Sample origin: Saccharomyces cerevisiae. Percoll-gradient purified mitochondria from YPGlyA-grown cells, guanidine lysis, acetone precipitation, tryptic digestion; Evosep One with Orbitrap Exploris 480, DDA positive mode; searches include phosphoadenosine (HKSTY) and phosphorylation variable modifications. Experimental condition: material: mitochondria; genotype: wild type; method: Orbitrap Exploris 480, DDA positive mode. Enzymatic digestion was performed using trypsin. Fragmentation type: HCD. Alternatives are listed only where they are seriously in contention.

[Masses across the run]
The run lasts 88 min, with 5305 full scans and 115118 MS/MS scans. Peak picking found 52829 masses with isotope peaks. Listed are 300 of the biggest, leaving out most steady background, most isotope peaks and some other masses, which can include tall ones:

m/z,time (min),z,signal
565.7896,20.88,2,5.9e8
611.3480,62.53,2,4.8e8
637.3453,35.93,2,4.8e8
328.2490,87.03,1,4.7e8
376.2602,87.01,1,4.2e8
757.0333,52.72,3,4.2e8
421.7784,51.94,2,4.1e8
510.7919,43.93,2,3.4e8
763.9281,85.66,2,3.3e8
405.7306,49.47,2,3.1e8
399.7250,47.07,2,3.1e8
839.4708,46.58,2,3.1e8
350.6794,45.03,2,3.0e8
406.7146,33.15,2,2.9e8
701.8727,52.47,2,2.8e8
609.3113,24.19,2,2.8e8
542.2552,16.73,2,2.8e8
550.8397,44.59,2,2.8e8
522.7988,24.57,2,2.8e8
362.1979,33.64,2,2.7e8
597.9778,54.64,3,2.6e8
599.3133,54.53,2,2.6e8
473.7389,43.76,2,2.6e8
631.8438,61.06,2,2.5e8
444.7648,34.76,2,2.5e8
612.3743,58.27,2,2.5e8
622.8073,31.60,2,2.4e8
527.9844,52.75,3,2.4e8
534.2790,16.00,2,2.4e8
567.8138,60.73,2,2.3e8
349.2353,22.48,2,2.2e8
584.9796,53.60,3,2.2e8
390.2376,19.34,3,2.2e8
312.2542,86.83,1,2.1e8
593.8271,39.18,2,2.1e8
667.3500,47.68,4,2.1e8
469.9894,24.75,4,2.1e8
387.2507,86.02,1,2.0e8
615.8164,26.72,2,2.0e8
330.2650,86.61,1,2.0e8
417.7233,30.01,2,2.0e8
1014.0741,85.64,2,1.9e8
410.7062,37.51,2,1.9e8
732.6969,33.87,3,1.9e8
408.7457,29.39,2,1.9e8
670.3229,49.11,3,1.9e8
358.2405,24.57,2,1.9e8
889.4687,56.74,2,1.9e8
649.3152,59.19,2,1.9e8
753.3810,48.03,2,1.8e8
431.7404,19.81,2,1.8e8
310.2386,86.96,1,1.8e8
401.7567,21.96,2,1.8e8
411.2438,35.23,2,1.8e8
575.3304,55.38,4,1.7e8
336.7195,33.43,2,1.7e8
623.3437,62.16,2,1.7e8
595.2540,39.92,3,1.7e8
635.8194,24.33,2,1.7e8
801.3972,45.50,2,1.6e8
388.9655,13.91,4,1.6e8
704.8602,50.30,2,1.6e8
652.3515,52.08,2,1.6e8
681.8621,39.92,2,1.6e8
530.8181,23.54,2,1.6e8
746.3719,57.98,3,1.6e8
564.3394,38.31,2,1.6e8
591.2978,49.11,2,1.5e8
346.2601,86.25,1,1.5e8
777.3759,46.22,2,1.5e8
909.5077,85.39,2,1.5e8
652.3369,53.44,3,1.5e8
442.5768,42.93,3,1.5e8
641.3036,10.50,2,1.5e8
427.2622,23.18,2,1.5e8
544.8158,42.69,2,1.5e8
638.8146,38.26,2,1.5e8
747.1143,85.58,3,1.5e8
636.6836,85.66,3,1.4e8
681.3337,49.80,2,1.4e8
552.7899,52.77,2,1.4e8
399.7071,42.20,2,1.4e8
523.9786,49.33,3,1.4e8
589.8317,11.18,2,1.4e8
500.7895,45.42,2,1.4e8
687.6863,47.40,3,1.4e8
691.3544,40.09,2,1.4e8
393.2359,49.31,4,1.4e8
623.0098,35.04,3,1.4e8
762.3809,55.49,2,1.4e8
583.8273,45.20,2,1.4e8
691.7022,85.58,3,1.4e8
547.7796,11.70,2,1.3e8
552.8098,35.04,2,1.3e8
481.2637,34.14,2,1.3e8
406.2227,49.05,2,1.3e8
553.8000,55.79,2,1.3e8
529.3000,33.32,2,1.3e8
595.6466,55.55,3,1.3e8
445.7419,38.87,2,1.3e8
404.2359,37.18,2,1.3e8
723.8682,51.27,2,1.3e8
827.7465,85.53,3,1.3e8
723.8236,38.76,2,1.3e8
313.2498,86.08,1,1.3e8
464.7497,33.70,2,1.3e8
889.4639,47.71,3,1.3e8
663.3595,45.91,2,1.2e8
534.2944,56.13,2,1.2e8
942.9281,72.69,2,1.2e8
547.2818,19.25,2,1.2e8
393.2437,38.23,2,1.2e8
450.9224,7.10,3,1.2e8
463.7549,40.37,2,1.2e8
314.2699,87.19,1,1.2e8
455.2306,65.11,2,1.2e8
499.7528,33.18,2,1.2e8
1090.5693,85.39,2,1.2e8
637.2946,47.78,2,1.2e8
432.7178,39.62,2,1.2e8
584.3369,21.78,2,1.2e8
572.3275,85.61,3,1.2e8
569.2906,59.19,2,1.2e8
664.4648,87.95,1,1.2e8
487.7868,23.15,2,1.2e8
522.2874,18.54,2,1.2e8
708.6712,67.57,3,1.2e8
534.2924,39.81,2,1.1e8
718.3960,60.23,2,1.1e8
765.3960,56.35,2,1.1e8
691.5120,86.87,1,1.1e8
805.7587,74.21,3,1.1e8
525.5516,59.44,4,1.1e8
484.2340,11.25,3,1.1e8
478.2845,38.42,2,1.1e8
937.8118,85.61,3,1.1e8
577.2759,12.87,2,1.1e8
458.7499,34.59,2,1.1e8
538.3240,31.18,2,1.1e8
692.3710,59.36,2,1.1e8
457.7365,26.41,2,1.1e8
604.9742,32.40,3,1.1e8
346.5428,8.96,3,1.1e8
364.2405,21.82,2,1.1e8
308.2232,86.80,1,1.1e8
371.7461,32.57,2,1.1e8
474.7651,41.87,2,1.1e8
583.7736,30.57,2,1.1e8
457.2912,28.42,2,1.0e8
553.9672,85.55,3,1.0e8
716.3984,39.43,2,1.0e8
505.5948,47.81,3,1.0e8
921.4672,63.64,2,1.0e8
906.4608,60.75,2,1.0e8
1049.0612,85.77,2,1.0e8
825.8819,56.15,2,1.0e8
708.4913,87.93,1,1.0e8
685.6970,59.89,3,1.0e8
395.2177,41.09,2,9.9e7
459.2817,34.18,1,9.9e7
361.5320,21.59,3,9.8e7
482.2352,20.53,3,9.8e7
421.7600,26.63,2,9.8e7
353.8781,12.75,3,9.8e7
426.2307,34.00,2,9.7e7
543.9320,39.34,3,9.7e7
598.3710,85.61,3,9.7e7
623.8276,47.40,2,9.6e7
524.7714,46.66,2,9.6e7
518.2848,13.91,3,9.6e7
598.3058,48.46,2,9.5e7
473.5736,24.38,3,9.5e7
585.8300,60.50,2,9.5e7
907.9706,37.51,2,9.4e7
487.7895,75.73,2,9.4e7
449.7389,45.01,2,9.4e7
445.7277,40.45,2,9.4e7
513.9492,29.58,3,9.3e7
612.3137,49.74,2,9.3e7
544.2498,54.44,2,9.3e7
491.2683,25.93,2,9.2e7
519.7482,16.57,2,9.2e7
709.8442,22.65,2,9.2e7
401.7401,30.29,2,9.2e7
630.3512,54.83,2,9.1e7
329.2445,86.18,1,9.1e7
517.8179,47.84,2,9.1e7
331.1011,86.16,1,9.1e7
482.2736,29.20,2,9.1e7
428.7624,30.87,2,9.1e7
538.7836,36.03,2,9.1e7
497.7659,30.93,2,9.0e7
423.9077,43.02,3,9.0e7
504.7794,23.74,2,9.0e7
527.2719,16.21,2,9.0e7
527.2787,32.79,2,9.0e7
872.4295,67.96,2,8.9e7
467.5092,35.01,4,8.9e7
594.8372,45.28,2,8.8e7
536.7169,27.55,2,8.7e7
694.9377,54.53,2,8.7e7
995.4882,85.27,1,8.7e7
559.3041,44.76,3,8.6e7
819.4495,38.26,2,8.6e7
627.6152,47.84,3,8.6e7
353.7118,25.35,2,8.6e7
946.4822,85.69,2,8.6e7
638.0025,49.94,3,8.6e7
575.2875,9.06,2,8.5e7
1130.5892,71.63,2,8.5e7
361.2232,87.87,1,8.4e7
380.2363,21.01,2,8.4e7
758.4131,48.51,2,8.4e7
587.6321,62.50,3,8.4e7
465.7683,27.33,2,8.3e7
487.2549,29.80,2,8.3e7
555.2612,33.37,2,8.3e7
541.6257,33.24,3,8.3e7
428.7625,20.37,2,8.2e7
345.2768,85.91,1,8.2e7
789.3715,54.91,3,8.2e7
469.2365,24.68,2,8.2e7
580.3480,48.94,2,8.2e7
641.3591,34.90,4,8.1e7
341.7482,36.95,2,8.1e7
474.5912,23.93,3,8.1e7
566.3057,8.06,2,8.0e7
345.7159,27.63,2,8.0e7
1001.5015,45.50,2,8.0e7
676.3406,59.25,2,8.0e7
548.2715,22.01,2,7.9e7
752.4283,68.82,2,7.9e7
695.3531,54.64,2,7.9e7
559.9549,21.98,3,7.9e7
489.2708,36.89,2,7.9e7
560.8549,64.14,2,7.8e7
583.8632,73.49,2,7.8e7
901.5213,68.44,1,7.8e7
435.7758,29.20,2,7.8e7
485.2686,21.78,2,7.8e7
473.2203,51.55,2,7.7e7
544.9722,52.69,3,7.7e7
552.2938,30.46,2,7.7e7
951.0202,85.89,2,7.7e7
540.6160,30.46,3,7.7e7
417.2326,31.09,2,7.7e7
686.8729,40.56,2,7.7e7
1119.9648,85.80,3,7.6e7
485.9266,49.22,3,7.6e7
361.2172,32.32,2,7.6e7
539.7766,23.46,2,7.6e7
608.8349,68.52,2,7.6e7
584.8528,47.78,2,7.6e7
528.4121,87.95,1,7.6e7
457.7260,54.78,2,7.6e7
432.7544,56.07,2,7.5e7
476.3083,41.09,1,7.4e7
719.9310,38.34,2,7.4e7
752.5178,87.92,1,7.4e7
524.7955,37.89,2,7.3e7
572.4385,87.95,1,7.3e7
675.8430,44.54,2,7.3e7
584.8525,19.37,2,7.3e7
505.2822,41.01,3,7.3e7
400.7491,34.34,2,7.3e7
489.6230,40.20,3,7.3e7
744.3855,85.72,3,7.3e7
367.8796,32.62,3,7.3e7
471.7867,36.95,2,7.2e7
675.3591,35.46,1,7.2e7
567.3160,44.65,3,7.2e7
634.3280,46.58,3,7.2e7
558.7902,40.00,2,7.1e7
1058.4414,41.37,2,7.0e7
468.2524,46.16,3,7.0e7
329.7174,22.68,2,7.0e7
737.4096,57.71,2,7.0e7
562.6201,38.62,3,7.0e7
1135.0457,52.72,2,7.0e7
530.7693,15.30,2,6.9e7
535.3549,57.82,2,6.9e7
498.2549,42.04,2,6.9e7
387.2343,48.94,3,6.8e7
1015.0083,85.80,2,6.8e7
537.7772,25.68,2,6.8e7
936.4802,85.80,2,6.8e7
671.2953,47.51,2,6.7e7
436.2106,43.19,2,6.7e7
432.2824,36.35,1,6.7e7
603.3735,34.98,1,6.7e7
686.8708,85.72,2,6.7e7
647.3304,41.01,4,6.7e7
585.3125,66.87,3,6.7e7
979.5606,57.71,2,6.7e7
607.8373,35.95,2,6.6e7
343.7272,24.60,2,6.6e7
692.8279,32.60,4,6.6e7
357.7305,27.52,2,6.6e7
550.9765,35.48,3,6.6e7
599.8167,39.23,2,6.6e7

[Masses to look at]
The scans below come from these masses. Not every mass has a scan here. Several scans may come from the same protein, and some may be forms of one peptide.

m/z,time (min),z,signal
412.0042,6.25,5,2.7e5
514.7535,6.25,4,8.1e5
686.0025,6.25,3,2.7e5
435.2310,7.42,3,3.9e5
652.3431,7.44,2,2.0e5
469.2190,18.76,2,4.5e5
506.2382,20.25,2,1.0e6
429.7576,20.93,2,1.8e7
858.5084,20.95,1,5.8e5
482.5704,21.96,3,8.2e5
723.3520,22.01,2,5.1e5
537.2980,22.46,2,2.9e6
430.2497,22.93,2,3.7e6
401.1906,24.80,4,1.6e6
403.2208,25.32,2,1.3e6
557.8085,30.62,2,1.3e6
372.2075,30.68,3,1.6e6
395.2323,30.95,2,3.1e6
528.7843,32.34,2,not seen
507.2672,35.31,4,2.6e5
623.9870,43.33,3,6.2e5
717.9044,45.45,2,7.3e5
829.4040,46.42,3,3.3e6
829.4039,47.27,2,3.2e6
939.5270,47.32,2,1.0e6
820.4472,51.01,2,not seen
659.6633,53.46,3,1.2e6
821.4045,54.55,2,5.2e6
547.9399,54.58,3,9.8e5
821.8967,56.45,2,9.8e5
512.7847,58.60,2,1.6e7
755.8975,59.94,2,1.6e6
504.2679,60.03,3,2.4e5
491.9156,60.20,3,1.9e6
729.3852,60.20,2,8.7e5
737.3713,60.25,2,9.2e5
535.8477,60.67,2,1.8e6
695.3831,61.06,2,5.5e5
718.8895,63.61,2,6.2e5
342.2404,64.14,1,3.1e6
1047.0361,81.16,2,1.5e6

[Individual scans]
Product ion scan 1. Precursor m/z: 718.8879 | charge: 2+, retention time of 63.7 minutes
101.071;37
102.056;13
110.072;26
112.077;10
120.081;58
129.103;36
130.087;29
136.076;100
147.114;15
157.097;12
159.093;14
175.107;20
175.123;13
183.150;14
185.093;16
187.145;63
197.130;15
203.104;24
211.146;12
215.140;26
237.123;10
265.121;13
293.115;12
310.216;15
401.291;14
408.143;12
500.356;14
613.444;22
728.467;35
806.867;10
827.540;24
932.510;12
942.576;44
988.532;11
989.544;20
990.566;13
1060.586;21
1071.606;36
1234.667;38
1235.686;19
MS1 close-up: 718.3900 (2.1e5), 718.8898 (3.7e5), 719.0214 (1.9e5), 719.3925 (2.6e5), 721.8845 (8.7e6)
Annotation: 102.056 (Imm-E); 136.076 (Imm-Y); 175.107 (a2); 175.123 (y1); 185.093 (b2-18); 203.104 (b2); 237.123 (int TY-28); 265.121 (int TY); 293.115 (int YE); 401.291 (y3); 408.143 (int YEN[Deamidated]); 500.356 (y4); 613.444 (y5); 728.467 (y6); 827.540 (y7); 942.576 (y8); 1071.606 (y9); 1234.667 (y10)
Candidate peptides: {"TTYEN[Deamidated]VDLVLIR": "99%"}
From: Isocitrate dehydrogenase [NAD] subunit 2, mitochondrial (IDH2, P28241)

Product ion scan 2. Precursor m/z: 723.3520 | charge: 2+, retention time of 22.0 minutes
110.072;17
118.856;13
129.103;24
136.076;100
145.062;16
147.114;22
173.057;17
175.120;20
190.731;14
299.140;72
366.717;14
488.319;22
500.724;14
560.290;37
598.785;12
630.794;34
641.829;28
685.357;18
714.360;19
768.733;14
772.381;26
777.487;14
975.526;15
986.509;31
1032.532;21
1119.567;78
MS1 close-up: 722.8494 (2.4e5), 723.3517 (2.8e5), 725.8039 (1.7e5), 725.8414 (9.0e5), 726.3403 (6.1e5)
Annotation: 136.076 (Imm-Y); 145.062 (int SG); 173.057 (int GD); 175.120 (y1); 299.140 (a2); 488.319 (y4); 560.290 (y10^2+); 641.829 (y11^2+); 975.526 (y8); 1032.532 (y9); 1119.567 (y10)
Candidate peptides: {"YYSGDEKDSLIR": "99%"}
From: ATP-dependent clpX-like chaperone, mitochondrial (MCX1, P38323)

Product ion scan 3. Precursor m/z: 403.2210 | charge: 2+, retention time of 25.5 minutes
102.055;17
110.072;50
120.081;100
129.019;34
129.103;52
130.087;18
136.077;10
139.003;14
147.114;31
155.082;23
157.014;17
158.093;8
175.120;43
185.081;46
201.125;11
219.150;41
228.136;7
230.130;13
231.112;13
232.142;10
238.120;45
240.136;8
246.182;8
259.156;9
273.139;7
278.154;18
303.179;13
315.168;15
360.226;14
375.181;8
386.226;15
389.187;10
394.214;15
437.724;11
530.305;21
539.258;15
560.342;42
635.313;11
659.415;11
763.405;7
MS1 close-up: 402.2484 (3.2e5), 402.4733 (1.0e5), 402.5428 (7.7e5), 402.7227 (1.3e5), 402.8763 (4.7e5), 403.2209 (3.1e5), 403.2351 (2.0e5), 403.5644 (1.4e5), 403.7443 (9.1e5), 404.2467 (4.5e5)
Annotation: 120.081 (Imm-F); 158.093 (y1-17); 175.120 (y1); 232.142 (y2); 303.179 (y3); 394.214 (precursor-18^2+); 530.305 (y5)
Candidate peptides: {"QFNLAGR": "95%"}
From: ATP-dependent clpX-like chaperone, mitochondrial (MCX1, P38323)

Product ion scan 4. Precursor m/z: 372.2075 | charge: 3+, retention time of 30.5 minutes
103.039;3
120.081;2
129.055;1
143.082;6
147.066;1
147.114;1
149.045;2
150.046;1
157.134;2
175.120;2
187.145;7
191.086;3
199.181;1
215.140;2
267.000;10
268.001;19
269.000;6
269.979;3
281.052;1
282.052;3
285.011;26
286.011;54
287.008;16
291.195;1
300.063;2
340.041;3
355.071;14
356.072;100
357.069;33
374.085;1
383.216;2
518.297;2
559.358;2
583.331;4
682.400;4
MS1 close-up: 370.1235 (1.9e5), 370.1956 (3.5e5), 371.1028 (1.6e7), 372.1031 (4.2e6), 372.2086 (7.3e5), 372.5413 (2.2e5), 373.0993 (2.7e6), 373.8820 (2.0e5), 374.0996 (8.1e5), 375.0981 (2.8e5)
Annotation: 175.120 (y1); 191.086 (a2); 383.216 (y3); 583.331 (y5); 682.400 (y6)
Candidate peptides: {"SMTIVSIAHR": "90%"}
From: ATP-dependent permease MDL2, mitochondrial (MDL2, P33311)

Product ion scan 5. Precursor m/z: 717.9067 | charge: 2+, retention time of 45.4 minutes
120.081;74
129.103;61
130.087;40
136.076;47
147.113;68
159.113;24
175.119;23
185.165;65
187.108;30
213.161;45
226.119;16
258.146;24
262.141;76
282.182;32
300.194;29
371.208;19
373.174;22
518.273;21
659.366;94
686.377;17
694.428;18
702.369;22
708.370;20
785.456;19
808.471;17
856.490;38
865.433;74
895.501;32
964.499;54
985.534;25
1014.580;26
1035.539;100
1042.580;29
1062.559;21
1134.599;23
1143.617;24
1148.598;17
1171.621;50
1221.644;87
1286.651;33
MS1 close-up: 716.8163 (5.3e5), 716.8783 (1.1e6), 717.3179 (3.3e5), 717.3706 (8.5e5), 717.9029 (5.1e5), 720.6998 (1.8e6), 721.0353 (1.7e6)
Annotation: 136.076 (Imm-Y); 175.119 (y1); 185.165 (a2); 213.161 (b2); 258.146 (int SVA); 282.182 (b3-18); 300.194 (b3); 518.273 (y8^2+); 702.369 (y5); 865.433 (y6); 964.499 (y7); 1035.539 (y8); 1134.599 (y9); 1221.644 (y10)
Candidate peptides: {"VLSVAVYNHYLR with an M+1 precursor": "99%"}
From: ATP-dependent clpX-like chaperone, mitochondrial (MCX1, P38323)

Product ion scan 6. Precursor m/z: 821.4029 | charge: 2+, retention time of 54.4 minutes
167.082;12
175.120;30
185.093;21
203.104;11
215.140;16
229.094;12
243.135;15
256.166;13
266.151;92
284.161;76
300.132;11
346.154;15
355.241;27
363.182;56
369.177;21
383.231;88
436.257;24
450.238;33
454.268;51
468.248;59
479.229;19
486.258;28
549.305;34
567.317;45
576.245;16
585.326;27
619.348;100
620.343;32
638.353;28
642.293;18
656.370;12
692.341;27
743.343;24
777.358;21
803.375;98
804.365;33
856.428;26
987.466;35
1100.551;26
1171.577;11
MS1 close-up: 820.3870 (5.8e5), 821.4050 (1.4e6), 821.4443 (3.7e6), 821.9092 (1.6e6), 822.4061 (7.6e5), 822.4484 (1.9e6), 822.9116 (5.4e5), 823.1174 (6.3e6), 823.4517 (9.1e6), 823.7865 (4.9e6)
Annotation: 215.140 (a2); 243.135 (b2); 479.229 (y5); 642.293 (y6); 743.343 (y7); 856.428 (y8); 987.466 (y9); 1100.551 (y10); 1171.577 (y11)
Candidate peptides: {"LENNALMLTYGGMSK": "90%"}
From: Enoyl-[acyl-carrier-protein] reductase, mitochondrial (ETR1, P38071)

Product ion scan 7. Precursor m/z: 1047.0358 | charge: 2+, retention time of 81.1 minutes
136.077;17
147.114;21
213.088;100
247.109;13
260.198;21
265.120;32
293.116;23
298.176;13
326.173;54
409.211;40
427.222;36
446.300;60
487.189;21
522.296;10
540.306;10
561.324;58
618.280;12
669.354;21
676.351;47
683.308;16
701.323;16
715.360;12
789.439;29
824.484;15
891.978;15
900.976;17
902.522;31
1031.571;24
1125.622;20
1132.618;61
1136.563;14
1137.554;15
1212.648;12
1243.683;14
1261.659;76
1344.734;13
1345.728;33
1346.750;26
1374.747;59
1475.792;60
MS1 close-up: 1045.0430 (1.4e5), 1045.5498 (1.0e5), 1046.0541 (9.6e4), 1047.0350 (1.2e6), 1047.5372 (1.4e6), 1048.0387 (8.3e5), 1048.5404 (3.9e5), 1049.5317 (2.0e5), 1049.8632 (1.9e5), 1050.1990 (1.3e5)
Annotation: 136.077 (Imm-Y); 147.114 (y1); 213.088 (int PD); 260.198 (y2); 265.120 (a2); 293.116 (b2); 326.173 (int PDL); 427.222 (int PDLT); 446.300 (y4); 487.189 (b4-18); 540.306 (int PDLTL); 561.324 (y5); 618.280 (b5); 669.354 (int PDLTLE); 676.351 (y6); 701.323 (b6-18); 789.439 (y7); 891.978 (y16-18^2+); 900.976 (y16^2+); 902.522 (y8); 1031.571 (y9); 1132.618 (y10); 1261.659 (y11); 1374.747 (y12); 1475.792 (y13)
Candidate peptides: {"EYPDLTLETELIDN[Deamidated]SVLK": "99%"}
From: Isocitrate dehydrogenase [NAD] subunit 2, mitochondrial (IDH2, P28241)

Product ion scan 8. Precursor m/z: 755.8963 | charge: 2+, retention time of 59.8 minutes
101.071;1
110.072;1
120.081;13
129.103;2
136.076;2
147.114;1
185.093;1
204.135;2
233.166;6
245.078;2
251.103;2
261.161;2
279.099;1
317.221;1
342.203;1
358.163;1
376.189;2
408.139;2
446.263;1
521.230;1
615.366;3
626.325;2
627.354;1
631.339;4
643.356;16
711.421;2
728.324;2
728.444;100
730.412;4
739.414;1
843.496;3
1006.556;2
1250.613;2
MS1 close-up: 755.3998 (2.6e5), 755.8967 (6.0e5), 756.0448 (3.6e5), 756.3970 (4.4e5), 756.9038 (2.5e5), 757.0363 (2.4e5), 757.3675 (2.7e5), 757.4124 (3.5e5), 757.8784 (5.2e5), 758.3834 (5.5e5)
Annotation: 101.071 (Imm-Q); 120.081 (Imm-F); 129.103 (y1-18); 136.076 (Imm-Y); 147.114 (y1); 204.135 (y2); 233.166 (a2); 261.161 (b2); 317.221 (y3); 358.163 (int LDE); 376.189 (b3); 408.139 (int DEY); 446.263 (y4); 521.230 (int LDEY); 631.339 (y6); 730.412 (y7); 843.496 (y8); 1006.556 (y9)
Candidate peptides: {"FLDEYIVGQEIGK": "99%"}
From: ATP-dependent clpX-like chaperone, mitochondrial (MCX1, P38323)

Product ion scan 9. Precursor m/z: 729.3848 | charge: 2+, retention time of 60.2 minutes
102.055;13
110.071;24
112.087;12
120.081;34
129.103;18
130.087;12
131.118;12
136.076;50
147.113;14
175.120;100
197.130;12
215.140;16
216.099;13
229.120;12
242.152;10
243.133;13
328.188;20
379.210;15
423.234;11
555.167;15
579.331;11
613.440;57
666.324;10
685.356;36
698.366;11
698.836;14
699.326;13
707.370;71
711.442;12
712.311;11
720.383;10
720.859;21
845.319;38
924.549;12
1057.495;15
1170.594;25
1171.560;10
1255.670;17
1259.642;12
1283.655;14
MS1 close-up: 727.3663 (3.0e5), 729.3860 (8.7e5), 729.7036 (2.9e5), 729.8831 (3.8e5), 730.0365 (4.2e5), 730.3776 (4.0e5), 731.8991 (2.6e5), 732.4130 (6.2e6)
Annotation: no ion series assigned
Candidate peptides: no confident match

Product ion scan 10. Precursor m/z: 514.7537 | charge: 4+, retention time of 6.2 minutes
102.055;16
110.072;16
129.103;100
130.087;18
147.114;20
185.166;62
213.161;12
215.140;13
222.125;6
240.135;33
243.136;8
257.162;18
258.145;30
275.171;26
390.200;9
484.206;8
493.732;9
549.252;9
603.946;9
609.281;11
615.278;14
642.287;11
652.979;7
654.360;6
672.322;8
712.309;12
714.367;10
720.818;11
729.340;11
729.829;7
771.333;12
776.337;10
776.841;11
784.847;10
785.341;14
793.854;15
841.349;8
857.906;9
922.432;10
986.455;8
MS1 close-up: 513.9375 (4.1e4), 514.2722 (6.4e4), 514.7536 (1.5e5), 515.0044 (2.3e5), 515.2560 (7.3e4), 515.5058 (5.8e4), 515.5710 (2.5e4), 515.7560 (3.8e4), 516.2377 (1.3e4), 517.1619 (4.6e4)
Annotation: 102.055 (Imm-E); 110.072 (Imm-H); 129.103 (y1-18); 130.087 (y1-17); 147.114 (y1); 185.166 (a2); 213.161 (b2); 215.140 (int IE-28); 243.136 (int IE); 257.162 (y2-18); 258.145 (y2-17); 275.171 (y2); 390.200 (y3); 493.732 (y8^2+); 549.252 (y9-18^2+); 615.278 (y10^2+); 642.287 (y5); 652.979 (y16^3+); 714.367 (b6); 720.818 (y12-17^2+); 729.340 (y12^2+); 771.333 (y6); 784.847 (y13-18^2+); 785.341 (y13-17^2+); 793.854 (y13^2+); 857.906 (y14^2+); 922.432 (y15^2+); 986.455 (y8)
Candidate peptides: {"VIEKEDLNESKEHDDQK": "99%"}
From: ATP-dependent permease MDL2, mitochondrial (MDL2, P33311)

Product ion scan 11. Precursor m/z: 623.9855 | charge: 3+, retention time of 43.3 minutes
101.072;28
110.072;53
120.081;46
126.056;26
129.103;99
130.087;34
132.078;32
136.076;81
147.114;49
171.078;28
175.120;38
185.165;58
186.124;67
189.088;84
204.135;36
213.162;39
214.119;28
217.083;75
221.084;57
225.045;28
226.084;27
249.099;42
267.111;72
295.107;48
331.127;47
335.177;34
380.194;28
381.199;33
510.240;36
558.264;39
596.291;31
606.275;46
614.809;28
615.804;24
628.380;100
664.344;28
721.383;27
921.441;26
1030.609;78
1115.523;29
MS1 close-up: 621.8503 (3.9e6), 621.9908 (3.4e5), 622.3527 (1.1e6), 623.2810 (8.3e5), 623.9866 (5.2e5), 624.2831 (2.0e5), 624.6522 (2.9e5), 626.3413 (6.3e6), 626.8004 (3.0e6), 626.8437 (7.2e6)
Annotation: 110.072 (Imm-H); 129.103 (y1-18); 130.087 (y1-17); 147.114 (y1); 186.124 (y2-18); 189.088 (a2); 204.135 (y2); 217.083 (b2); 331.127 (b3); 335.177 (y3); 558.264 (y11^2+); 596.291 (b12-17^2+); 614.809 (y12^2+); 664.344 (y13^2+); 921.441 (y9); 1115.523 (y11)
Candidate peptides: {"SENVIVLGHDGSVVEMGK": "99%"}
From: ATP-dependent permease MDL2, mitochondrial (MDL2, P33311)

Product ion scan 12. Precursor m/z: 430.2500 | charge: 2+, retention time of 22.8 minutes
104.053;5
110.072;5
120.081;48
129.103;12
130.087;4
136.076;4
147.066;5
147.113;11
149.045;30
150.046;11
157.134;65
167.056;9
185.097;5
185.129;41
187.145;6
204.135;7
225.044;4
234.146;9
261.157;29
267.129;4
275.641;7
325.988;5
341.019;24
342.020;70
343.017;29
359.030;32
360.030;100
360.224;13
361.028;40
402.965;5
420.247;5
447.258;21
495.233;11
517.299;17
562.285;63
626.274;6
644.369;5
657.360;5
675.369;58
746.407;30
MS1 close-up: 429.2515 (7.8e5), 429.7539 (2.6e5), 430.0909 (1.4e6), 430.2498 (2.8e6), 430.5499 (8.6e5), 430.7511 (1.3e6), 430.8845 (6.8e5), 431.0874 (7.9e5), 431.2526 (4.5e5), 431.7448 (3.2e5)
Annotation: 129.103 (y1-18); 130.087 (y1-17); 147.113 (y1); 157.134 (a2); 185.129 (b2); 204.135 (y2); 261.157 (y3); 360.224 (y4); 447.258 (y5); 562.285 (y6); 657.360 (y7-18); 675.369 (y7); 746.407 (y8)
Candidate peptides: {"LALN[Deamidated]SVGGK": "99%"}
From: Enoyl-[acyl-carrier-protein] reductase, mitochondrial (ETR1, P38071)

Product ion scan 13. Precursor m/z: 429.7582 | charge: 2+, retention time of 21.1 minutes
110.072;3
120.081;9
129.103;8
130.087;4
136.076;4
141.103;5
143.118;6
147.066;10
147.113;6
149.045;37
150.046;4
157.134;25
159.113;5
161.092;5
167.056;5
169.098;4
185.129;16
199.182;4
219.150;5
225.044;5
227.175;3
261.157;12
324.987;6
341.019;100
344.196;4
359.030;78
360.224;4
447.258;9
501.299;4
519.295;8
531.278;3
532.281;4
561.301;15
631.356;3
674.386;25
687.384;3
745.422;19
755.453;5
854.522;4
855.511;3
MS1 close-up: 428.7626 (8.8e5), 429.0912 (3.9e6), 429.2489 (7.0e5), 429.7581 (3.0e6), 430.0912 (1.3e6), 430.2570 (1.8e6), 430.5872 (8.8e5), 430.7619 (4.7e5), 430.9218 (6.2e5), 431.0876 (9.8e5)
Against scan 12, this peptide measures about 0.98 Da lighter. Recurring here: that scan's b2, y1, y3, y4 and y5. Shifted by that mass: scan 12's y6 to 561.301, y7 to 674.386, y8 to 745.422.
Annotation: 129.103 (y1-18); 130.087 (y1-17); 147.113 (y1); 157.134 (a2); 185.129 (b2); 261.157 (y3); 360.224 (y4); 447.258 (y5); 561.301 (y6); 674.386 (y7); 745.422 (y8)
Candidate peptides: {"LALNSVGGK": "99%"}
From: Enoyl-[acyl-carrier-protein] reductase, mitochondrial (ETR1, P38071)

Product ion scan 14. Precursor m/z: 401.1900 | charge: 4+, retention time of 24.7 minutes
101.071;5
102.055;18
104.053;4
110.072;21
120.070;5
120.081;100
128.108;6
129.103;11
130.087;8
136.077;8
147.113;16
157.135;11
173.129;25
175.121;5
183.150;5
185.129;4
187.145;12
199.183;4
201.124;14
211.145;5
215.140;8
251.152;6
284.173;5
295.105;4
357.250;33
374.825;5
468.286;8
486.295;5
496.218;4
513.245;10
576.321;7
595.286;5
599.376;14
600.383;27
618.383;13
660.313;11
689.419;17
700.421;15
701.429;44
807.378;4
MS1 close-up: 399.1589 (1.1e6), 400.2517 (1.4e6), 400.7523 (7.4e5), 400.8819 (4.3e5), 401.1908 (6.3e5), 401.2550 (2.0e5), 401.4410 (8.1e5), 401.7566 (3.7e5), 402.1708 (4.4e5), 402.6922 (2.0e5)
Annotation: 101.071 (Imm-Q); 102.055 (Imm-E); 110.072 (Imm-H); 120.081 (Imm-F); 129.103 (y1-18); 130.087 (y1-17); 147.113 (y1); 187.145 (a2); 215.140 (b2); 284.173 (y2); 496.218 (y4-17); 513.245 (y4); 595.286 (b5); 660.313 (y5); 807.378 (y6)
Candidate peptides: {"TLHQDAEFFDNHK": "99%"}
From: ATP-dependent permease MDL2, mitochondrial (MDL2, P33311)

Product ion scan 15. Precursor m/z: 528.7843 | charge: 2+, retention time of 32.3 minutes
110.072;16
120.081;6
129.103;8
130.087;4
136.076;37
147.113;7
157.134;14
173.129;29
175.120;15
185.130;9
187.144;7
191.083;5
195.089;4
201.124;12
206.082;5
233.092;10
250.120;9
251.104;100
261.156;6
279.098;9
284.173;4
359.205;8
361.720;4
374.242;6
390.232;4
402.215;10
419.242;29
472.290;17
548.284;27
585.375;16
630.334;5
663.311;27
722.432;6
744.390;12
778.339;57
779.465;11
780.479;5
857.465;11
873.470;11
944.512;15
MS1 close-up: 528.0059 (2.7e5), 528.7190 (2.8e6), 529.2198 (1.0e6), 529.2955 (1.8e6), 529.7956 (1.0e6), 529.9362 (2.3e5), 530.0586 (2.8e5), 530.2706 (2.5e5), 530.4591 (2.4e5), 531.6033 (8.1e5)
Annotation: 110.072 (Imm-H); 136.076 (Imm-Y); 175.120 (y1); 250.120 (a2); 359.205 (y3); 361.720 (y6^2+); 390.232 (y7^2+); 472.290 (y4); 585.375 (y5); 722.432 (y6); 779.465 (y7)
Candidate peptides: {"NYGHIISPR": "99%"}
From: Enoyl-[acyl-carrier-protein] reductase, mitochondrial (ETR1, P38071)

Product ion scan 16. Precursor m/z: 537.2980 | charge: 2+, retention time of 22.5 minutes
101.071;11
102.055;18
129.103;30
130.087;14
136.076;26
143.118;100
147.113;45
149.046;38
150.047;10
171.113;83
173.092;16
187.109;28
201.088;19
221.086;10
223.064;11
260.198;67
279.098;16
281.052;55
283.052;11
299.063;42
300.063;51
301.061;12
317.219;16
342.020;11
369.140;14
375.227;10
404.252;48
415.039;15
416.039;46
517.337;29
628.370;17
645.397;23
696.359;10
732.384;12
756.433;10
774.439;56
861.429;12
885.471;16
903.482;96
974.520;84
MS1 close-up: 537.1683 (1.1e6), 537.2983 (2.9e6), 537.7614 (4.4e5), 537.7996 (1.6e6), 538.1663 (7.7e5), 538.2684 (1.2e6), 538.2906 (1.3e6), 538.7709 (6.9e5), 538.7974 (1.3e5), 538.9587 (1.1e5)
Annotation: 101.071 (Imm-Q); 102.055 (Imm-E); 129.103 (y1-18); 130.087 (y1-17); 143.118 (a2); 147.113 (y1); 171.113 (b2); 173.092 (int AE-28); 201.088 (int AE); 260.198 (y2); 317.219 (y3); 404.252 (y4); 517.337 (y5); 628.370 (y6-17); 645.397 (y6); 756.433 (y7-18); 774.439 (y7); 885.471 (y8-18); 903.482 (y8); 974.520 (y9)
Candidate peptides: {"VAEEQLSGIK": "99%"}
From: ATP-dependent permease MDL2, mitochondrial (MDL2, P33311)

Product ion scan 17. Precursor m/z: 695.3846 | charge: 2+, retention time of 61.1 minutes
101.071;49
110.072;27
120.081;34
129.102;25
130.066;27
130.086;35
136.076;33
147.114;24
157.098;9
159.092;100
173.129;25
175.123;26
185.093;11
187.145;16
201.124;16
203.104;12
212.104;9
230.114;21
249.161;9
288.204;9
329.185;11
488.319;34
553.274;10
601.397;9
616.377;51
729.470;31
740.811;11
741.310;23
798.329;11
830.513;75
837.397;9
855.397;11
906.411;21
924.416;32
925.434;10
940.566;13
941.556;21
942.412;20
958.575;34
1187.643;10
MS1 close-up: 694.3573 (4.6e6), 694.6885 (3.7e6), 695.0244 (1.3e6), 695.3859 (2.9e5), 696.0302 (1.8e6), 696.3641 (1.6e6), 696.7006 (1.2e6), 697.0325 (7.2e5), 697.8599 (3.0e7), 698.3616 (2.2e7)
Annotation: 101.071 (Imm-Q); 129.102 (y1-18); 130.086 (y1-17); 147.114 (y1); 185.093 (b2-18); 203.104 (b2); 601.397 (y5); 1187.643 (y10)
Candidate peptides: {"TTTDEQLLELVK": "60%"}
From: Enoyl-[acyl-carrier-protein] reductase, mitochondrial (ETR1, P38071), if the peptide is right

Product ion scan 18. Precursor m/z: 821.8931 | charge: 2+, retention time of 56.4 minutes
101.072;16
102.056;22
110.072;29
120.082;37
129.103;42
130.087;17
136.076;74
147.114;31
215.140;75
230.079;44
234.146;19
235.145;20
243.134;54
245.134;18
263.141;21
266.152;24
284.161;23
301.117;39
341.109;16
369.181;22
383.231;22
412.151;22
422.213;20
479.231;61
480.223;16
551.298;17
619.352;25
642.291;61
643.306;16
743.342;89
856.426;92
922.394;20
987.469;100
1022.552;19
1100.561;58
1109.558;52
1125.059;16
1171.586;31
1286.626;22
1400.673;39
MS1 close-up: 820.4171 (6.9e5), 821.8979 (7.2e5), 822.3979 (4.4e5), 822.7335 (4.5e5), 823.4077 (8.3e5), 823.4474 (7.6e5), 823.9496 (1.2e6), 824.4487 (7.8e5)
Compared with scan 6, the neutral mass is about 0.98 Da heavier. Recurring here: scan 6's b2, y5, y6, y7, y8, y9, y10 and y11.
Annotation: 102.056 (Imm-E); 129.103 (y1-18); 130.087 (y1-17); 136.076 (Imm-Y); 147.114 (y1); 215.140 (a2); 230.079 (int NN[Deamidated]); 234.146 (y2); 243.134 (b2); 245.134 (int LM); 301.117 (int NN[Deamidated]A); 422.213 (y4); 479.231 (y5); 642.291 (y6); 743.342 (y7); 856.426 (y8); 987.469 (y9); 1100.561 (y10); 1171.586 (y11); 1286.626 (y12); 1400.673 (y13)
Candidate peptides: {"LENN[Deamidated]ALMLTYGGMSK": "80%", "LEN[Deamidated]NALMLTYGGMSK": "10%"}
The peaks do not settle the modification site.
From: Enoyl-[acyl-carrier-protein] reductase, mitochondrial (ETR1, P38071)

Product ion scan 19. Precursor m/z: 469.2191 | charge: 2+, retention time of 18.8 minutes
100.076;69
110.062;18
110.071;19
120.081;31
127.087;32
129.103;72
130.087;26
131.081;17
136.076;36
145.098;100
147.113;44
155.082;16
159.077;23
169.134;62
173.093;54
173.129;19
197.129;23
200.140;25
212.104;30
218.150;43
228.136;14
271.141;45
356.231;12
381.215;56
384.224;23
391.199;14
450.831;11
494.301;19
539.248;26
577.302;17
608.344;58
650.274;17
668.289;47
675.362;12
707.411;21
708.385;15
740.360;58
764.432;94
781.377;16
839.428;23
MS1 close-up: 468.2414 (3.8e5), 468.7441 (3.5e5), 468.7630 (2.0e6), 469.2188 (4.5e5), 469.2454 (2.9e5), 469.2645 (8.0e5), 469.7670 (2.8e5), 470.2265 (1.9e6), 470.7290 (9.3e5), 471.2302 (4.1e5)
Annotation: 120.081 (Imm-F); 129.103 (y1-18); 130.087 (y1-17); 147.113 (y1); 200.140 (y2-18); 218.150 (y2)
Candidate peptides: {"DNFDEVAK": "90%"}
From: Enoyl-[acyl-carrier-protein] reductase, mitochondrial (ETR1, P38071)
Likely co-fragmented peptide: ATGVNIYAK, charge 2, m/z 468.76; its peaks: 173.093 (b2); 381.215 (y3); 608.344 (y5); 707.411 (y6); 764.432 (y7)

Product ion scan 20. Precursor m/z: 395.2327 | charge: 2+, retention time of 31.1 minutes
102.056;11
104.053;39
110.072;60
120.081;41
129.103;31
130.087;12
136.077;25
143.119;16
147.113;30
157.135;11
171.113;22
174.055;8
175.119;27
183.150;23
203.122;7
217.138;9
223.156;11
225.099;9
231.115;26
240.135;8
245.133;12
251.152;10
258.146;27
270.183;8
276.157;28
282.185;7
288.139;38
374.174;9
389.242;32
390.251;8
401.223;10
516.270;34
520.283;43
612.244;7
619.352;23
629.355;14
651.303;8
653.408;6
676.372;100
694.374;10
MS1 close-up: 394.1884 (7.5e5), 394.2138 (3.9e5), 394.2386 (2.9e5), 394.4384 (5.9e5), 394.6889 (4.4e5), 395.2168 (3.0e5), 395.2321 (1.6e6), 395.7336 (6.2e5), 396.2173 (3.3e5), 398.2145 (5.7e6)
Annotation: 102.056 (Imm-E); 104.053 (Imm-M); 129.103 (y1-18); 130.087 (y1-17); 143.119 (a2); 147.113 (y1); 171.113 (b2); 203.122 (int VM-28); 217.138 (int ML-28); 231.115 (int VM); 245.133 (int ML); 258.146 (y2-18); 270.183 (b3); 276.157 (y2); 288.139 (int GVM); 374.174 (int MLE); 389.242 (y3); 401.223 (b4); 520.283 (y4); 619.352 (y5); 676.372 (y6)
Candidate peptides: {"LGVMLEK": "99%"}
From: ATP-dependent clpX-like chaperone, mitochondrial (MCX1, P38323)

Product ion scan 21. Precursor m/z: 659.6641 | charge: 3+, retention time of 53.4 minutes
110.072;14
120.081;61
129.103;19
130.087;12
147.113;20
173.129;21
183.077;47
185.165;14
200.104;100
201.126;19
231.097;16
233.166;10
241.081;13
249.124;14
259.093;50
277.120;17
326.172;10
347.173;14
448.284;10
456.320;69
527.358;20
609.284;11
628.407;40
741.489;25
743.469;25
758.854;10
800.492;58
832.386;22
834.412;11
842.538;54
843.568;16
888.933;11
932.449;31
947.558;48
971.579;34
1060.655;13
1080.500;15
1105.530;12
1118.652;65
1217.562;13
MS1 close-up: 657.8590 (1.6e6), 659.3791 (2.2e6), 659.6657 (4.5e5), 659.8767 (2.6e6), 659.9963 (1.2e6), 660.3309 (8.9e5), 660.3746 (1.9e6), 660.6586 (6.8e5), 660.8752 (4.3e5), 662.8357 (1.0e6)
Annotation: 110.072 (Imm-H); 120.081 (Imm-F); 129.103 (y1-18); 130.087 (y1-17); 147.113 (y1); 173.129 (a2); 201.126 (b2); 609.284 (y12^2+); 758.854 (y15^2+); 832.386 (y16^2+); 888.933 (y17^2+); 932.449 (y18^2+); 1080.500 (y11); 1217.562 (y12)
Candidate peptides: {"ISIFEAVHGSAPDIAGQDK, carrying a sodium ion in place of a proton (+21.982 Da) at an undetermined site": "40%"}
From: Isocitrate dehydrogenase [NAD] subunit 2, mitochondrial (IDH2, P28241), if the peptide is right

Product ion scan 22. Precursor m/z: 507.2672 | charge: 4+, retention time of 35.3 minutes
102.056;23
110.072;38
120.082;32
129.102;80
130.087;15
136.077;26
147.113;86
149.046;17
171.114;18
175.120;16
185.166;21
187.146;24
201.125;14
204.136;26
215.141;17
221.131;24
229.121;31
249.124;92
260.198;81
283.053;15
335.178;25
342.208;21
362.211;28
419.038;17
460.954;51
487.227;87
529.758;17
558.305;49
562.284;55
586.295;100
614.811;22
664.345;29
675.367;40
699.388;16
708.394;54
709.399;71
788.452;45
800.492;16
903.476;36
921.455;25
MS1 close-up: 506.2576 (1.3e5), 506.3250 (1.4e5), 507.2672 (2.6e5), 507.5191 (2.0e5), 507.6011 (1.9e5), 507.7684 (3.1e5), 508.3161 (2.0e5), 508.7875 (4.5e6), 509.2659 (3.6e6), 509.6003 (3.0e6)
Against scan 11, this peptide measures about 156.11 Da heavier. Shared peaks include that scan's y1, y2, y3, y9, y12^2+ and y13^2+. Shifted by that mass: scan 11's b3 to 487.227 (b4 here).
Annotation: 102.056 (Imm-E); 110.072 (Imm-H); 129.102 (y1-18); 130.087 (y1-17); 147.113 (y1); 204.136 (y2); 335.178 (y3); 487.227 (b4); 529.758 (y10^2+); 558.305 (a5); 586.295 (b5); 614.811 (y12^2+); 664.345 (y13^2+); 699.388 (b6); 921.455 (y9)
Candidate peptides: {"RSENVIVLGHDGSVVEMGK": "90%"}
From: ATP-dependent permease MDL2, mitochondrial (MDL2, P33311)

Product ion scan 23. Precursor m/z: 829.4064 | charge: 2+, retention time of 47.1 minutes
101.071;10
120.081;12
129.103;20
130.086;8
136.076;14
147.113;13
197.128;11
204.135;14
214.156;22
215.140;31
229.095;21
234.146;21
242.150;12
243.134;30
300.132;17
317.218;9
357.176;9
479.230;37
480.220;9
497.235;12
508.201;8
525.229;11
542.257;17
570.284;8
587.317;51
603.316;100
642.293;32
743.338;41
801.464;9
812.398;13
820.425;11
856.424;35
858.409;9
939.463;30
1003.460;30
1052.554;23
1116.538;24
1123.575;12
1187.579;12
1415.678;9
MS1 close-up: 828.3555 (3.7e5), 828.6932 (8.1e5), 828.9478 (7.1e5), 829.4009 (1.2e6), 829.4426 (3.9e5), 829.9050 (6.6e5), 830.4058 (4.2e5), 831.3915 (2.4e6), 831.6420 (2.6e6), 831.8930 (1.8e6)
Relative to scan 6, the neutral mass is about 16.01 Da heavier. Recurring here: scan 6's b2, y5, y6, y7 and y8. Shifted by that mass: that scan's y9 to 1003.460, y10 to 1116.538, y11 to 1187.579.
Annotation: 129.103 (y1-18); 130.086 (y1-17); 136.076 (Imm-Y); 147.113 (y1); 215.140 (a2); 229.095 (int NN); 234.146 (y2); 243.134 (b2); 300.132 (int NNA); 357.176 (b3); 479.230 (y5); 525.229 (b5-17); 542.257 (b5); 642.293 (y6); 743.338 (y7); 856.424 (y8); 939.463 (y9-64); 1003.460 (y9); 1116.538 (y10); 1187.579 (y11); 1415.678 (y13)
Candidate peptides: {"LENNALM[Oxidation]LTYGGMSK": "99%"}
From: Enoyl-[acyl-carrier-protein] reductase, mitochondrial (ETR1, P38071)

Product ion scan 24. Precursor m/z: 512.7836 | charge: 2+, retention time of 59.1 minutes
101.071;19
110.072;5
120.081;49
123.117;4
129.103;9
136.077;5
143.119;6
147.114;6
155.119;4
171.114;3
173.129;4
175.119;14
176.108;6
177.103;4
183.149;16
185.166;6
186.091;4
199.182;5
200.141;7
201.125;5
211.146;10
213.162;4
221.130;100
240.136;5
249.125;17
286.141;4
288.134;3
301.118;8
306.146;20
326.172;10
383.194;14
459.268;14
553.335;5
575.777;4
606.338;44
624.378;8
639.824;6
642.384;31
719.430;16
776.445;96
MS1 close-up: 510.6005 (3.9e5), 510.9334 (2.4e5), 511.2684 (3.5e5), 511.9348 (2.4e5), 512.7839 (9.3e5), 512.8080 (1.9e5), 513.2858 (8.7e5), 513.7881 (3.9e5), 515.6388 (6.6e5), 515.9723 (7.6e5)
Annotation: 120.081 (Imm-F); 143.119 (int GL-28); 171.114 (int GL); 175.119 (y1); 221.130 (a2); 249.125 (b2); 288.134 (b3-18); 306.146 (b3); 459.268 (y4); 606.338 (y5); 719.430 (y6); 776.445 (y7)
Candidate peptides: {"TFGLFANVR": "99%"}
From: Isocitrate dehydrogenase [NAD] subunit 2, mitochondrial (IDH2, P28241)

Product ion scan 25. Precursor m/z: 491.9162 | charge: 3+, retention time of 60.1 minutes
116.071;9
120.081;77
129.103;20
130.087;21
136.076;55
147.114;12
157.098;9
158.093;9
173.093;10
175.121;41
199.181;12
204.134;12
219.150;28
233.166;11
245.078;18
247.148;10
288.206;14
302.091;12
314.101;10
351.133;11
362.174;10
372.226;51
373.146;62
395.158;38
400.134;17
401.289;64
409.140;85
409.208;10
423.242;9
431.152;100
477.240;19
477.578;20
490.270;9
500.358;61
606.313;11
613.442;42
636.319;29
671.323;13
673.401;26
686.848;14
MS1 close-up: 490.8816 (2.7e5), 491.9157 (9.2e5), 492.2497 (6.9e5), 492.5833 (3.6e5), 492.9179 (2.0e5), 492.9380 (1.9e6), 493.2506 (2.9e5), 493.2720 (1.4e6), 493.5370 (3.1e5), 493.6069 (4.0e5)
Compared with scan 1, the neutral mass is about 36.97 Da heavier. The peaks in common include that scan's y1, y3, y4 and y5.
Annotation: 136.076 (Imm-Y); 158.093 (y1-17); 175.121 (y1); 288.206 (y2); 401.289 (y3); 490.270 (y8^2+); 500.358 (y4); 613.442 (y5); 636.319 (y10^2+); 686.848 (y11^2+)
Candidate peptides: {"TTYENVDLVLIR with a calcium ion in place of two protons (+37.947 Da); the site is not settled": "90%"}
From: Isocitrate dehydrogenase [NAD] subunit 2, mitochondrial (IDH2, P28241)

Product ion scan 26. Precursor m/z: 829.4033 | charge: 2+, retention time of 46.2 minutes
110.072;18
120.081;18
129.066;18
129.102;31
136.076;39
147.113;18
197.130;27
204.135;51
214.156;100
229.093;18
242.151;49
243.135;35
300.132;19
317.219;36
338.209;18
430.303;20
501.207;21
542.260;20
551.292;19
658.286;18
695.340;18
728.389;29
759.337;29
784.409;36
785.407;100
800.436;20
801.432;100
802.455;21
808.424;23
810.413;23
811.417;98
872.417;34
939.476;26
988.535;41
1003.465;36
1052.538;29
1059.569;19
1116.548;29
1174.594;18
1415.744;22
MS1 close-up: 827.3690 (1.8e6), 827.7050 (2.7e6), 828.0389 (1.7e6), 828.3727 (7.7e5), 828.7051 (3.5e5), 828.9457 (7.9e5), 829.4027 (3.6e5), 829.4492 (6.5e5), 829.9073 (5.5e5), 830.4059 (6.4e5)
Same precursor as scan 23. A modification may sit on another residue here, which would move the fragments between the two sites. Recurring here: that scan's b2, b5, y1, y9 and y10.
Annotation: 129.102 (y1-18); 136.076 (Imm-Y); 147.113 (y1); 243.135 (b2); 542.260 (b5); 658.286 (y6); 695.340 (y7-64); 759.337 (y7); 808.424 (y8-64); 872.417 (y8); 1003.465 (y9); 1116.548 (y10)
Candidate peptides: {"LENNALMLTYGGM[Oxidation]SK": "99%"}
From: Enoyl-[acyl-carrier-protein] reductase, mitochondrial (ETR1, P38071)

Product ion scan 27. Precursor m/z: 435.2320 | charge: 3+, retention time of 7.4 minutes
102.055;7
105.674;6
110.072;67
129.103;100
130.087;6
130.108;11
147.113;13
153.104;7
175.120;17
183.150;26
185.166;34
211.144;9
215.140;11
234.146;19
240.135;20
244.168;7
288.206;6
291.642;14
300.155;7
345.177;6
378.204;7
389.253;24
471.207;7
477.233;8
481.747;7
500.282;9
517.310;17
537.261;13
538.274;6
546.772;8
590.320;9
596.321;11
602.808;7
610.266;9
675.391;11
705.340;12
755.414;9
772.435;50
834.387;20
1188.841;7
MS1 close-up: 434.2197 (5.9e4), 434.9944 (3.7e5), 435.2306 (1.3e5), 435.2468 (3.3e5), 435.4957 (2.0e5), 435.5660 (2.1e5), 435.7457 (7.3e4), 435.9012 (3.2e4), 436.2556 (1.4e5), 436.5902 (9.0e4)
Compared with scan 10, the neutral mass is about 752.31 Da lighter. Recurring here: scan 10's y1. Shifted by that mass, divided by the ion's charge: that scan's y8 to 234.146 (y2 here), y14^2+ to 481.747 (y8^2+ here).
Annotation: 102.055 (Imm-E); 129.103 (y1-18); 130.087 (y1-17); 130.108 (y1-18 iso1); 147.113 (y1); 185.166 (a2); 234.146 (y2); 345.177 (y3-18); 477.233 (y4); 481.747 (y8^2+); 537.261 (y9-18^2+); 590.320 (y5); 602.808 (y10^2+); 705.340 (y6); 834.387 (y7)
Candidate peptides: {"VIEKEDLNESK": "99%"}
From: ATP-dependent permease MDL2, mitochondrial (MDL2, P33311)

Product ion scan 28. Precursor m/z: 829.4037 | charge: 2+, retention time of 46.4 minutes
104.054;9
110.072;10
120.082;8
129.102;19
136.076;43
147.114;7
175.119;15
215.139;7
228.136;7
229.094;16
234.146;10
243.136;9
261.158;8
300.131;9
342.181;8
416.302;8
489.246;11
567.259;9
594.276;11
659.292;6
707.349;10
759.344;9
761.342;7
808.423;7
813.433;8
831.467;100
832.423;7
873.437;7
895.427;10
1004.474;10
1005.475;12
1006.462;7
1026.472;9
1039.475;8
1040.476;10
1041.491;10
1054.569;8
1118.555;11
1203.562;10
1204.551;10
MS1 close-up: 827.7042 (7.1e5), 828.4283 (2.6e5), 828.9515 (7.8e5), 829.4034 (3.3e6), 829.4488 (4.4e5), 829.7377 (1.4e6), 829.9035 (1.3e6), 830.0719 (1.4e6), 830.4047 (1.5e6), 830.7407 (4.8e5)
Same precursor as scan 26 and at about the same time. Recurring here: scan 26's b2, y1 and y7.
Annotation: 104.054 (Imm-M); 129.102 (y1-18); 136.076 (Imm-Y); 147.114 (y1); 215.139 (a2); 234.146 (y2); 243.136 (b2); 300.131 (int NNA); 759.344 (y7); 808.423 (y8-64); 1203.562 (b11-17)
Candidate peptides: {"LENNALMLTYGGM[Oxidation]SK": "55%", "LENNALM[Oxidation]LTYGGMSK": "35%"}
The peaks do not settle the modification site.
From: Enoyl-[acyl-carrier-protein] reductase, mitochondrial (ETR1, P38071)

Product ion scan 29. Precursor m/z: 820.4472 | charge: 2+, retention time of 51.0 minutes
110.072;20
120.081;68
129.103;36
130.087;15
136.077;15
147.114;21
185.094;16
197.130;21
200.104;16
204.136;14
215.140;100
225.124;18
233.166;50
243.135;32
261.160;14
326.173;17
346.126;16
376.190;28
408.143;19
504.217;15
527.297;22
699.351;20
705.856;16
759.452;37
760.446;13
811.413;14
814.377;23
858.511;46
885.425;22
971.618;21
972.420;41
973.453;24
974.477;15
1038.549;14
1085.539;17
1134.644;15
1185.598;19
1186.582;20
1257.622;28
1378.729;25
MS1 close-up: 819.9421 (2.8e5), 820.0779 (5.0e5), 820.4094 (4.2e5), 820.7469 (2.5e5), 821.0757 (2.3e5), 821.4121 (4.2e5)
Annotation: 120.081 (Imm-F); 129.103 (y1-18); 130.087 (y1-17); 136.077 (Imm-Y); 147.114 (y1); 233.166 (a2); 261.160 (b2); 376.190 (b3); 408.143 (int DEY); 858.511 (y8); 1378.729 (y12)
Candidate peptides: {"FLDEYIVGQEIGKK with an M+1 precursor": "90%"}
From: ATP-dependent clpX-like chaperone, mitochondrial (MCX1, P38323)

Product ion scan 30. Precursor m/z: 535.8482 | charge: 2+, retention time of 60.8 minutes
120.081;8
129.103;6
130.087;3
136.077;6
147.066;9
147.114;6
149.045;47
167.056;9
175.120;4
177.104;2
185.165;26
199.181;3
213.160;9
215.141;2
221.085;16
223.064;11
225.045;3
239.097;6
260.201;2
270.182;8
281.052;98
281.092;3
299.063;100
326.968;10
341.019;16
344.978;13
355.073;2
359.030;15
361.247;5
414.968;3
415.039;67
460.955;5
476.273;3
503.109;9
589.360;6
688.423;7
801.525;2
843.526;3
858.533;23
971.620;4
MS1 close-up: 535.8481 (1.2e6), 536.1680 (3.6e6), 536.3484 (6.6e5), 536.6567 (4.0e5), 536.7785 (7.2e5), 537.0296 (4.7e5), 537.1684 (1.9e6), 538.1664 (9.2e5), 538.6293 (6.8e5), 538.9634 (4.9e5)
Annotation: 129.103 (y1-18); 130.087 (y1-17); 147.114 (y1); 185.165 (a2); 213.160 (b2); 260.201 (y2); 270.182 (b3); 361.247 (y3); 476.273 (y4); 589.360 (y5); 688.423 (y6); 858.533 (y8); 971.620 (y9)
Candidate peptides: {"VIGIVLDTLK": "99%"}
From: ATP-dependent permease MDL2, mitochondrial (MDL2, P33311)

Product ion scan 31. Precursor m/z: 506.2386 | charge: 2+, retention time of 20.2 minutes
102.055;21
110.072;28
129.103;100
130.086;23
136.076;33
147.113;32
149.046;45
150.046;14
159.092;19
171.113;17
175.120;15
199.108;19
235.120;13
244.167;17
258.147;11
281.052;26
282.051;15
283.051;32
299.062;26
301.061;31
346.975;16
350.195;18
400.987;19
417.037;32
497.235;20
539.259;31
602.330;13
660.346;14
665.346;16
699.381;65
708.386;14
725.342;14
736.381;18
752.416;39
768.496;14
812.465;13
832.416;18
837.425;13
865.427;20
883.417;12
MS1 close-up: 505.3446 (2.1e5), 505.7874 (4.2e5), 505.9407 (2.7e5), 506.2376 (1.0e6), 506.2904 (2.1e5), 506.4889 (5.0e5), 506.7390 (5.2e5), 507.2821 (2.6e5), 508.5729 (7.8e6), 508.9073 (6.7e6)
Annotation: 136.076 (Imm-Y); 159.092 (Imm-W); 175.120 (y1); 497.235 (precursor-18^2+); 539.259 (y4); 725.342 (y5); 883.417 (y7)
Candidate peptides: {"QGTWSNYR": "80%"}
From: Enoyl-[acyl-carrier-protein] reductase, mitochondrial (ETR1, P38071), if the peptide is right

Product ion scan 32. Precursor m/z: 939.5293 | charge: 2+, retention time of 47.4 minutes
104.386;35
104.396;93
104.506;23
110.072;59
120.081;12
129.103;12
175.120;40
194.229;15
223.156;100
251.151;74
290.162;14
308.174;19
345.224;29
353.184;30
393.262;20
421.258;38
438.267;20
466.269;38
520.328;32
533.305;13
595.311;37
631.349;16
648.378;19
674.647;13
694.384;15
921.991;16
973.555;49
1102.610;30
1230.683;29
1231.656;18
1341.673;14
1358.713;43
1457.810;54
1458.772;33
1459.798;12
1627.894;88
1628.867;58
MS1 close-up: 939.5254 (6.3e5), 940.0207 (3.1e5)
Annotation: 110.072 (Imm-H); 175.120 (y1); 223.156 (a2); 251.151 (b2); 290.162 (b3-18); 308.174 (b3); 393.262 (a4); 421.258 (b4); 520.328 (b5); 533.305 (y5); 631.349 (b6-17); 648.378 (b6); 973.555 (y9); 1102.610 (y10); 1341.673 (y12-17); 1358.713 (y12); 1457.810 (y13); 1627.894 (y15)
Candidate peptides: {"HIGIVQQEPVLMSGTIR": "90%"}
From: ATP-dependent permease MDL2, mitochondrial (MDL2, P33311)

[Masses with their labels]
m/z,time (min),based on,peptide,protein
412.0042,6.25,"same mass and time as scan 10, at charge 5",VIEKEDLNESKEHDDQK,MDL2
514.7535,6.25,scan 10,VIEKEDLNESKEHDDQK,MDL2
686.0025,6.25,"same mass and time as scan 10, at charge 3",VIEKEDLNESKEHDDQK,MDL2
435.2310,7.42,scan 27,VIEKEDLNESK,MDL2
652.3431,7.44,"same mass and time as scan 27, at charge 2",VIEKEDLNESK,MDL2
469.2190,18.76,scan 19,DNFDEVAK,ETR1
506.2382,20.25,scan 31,QGTWSNYR (uncertain),"ETR1, if the peptide is right"
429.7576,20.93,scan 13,LALNSVGGK,ETR1
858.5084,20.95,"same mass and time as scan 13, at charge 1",LALNSVGGK,ETR1
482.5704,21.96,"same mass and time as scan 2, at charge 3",YYSGDEKDSLIR,MCX1
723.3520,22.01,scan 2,YYSGDEKDSLIR,MCX1
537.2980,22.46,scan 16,VAEEQLSGIK,MDL2
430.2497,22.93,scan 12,LALN[Deamidated]SVGGK,ETR1
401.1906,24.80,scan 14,TLHQDAEFFDNHK,MDL2
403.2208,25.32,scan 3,QFNLAGR,MCX1
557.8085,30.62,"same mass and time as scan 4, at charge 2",SMTIVSIAHR,MDL2
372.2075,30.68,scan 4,SMTIVSIAHR,MDL2
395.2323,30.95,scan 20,LGVMLEK,MCX1
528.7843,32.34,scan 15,NYGHIISPR,ETR1
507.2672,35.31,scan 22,RSENVIVLGHDGSVVEMGK,MDL2
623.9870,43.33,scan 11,SENVIVLGHDGSVVEMGK,MDL2
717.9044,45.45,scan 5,VLSVAVYNHYLR with an M+1 precursor,MCX1
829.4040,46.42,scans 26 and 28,LENNALMLTYGGM[Oxidation]SK,ETR1
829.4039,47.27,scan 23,LENNALM[Oxidation]LTYGGMSK,ETR1
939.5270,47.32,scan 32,HIGIVQQEPVLMSGTIR,MDL2
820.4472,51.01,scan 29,FLDEYIVGQEIGKK with an M+1 precursor,MCX1
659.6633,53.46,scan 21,ISIFEAVHGSAPDIAGQDK + a sodium ion in place of a proton (+21.982 Da) (site open) (only a guess),"IDH2, if the peptide is right"
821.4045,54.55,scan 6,LENNALMLTYGGMSK,ETR1
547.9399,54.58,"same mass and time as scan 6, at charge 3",LENNALMLTYGGMSK,ETR1
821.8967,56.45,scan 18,LENN[Deamidated]ALMLTYGGMSK (site uncertain),ETR1
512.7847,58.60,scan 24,TFGLFANVR,IDH2
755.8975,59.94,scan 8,FLDEYIVGQEIGK,MCX1
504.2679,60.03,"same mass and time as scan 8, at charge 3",FLDEYIVGQEIGK,MCX1
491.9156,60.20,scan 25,"TTYENVDLVLIR plus a calcium ion in place of two protons (+37.947 Da), site not determined",IDH2
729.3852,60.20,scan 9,no label,-
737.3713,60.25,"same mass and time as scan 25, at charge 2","TTYENVDLVLIR, carrying a calcium ion in place of two protons (+37.947 Da) at an undetermined site",IDH2
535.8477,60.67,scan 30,VIGIVLDTLK,MDL2
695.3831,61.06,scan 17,TTTDEQLLELVK (uncertain),"ETR1, if the peptide is right"
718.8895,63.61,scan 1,TTYEN[Deamidated]VDLVLIR,IDH2
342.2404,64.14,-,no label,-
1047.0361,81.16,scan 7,EYPDLTLETELIDN[Deamidated]SVLK,IDH2

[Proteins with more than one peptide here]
- Scans 1, 7, 24 and 25: 3 peptides of Isocitrate dehydrogenase [NAD] subunit 2, mitochondrial (IDH2, P28241). These scans cover residues 121-129, 139-150 and 225-242 of its 369 residues. Scan 21 may belong here too.
- Scans 2, 3, 5, 8, 20 and 29: 6 peptides of ATP-dependent clpX-like chaperone, mitochondrial (MCX1, P38323). These scans cover residues 45-70, 117-123, 475-486 and 495-501 of its 520 residues.
- Scans 4, 10, 11, 14, 16, 22, 27, 30 and 32: 9 peptides of ATP-dependent permease MDL2, mitochondrial (MDL2, P33311). These scans cover residues 139-148, 211-223, 309-318, 523-539, 636-645, 651-669 and 703-719 of its 773 residues.
- Scans 6, 12, 13, 15, 18, 19, 23, 26 and 28: 4 peptides of Enoyl-[acyl-carrier-protein] reductase, mitochondrial (ETR1, P38071). These scans cover residues 211-218, 257-265, 274-288 and 333-341 of its 380 residues. Scans 17 and 31 may belong here too.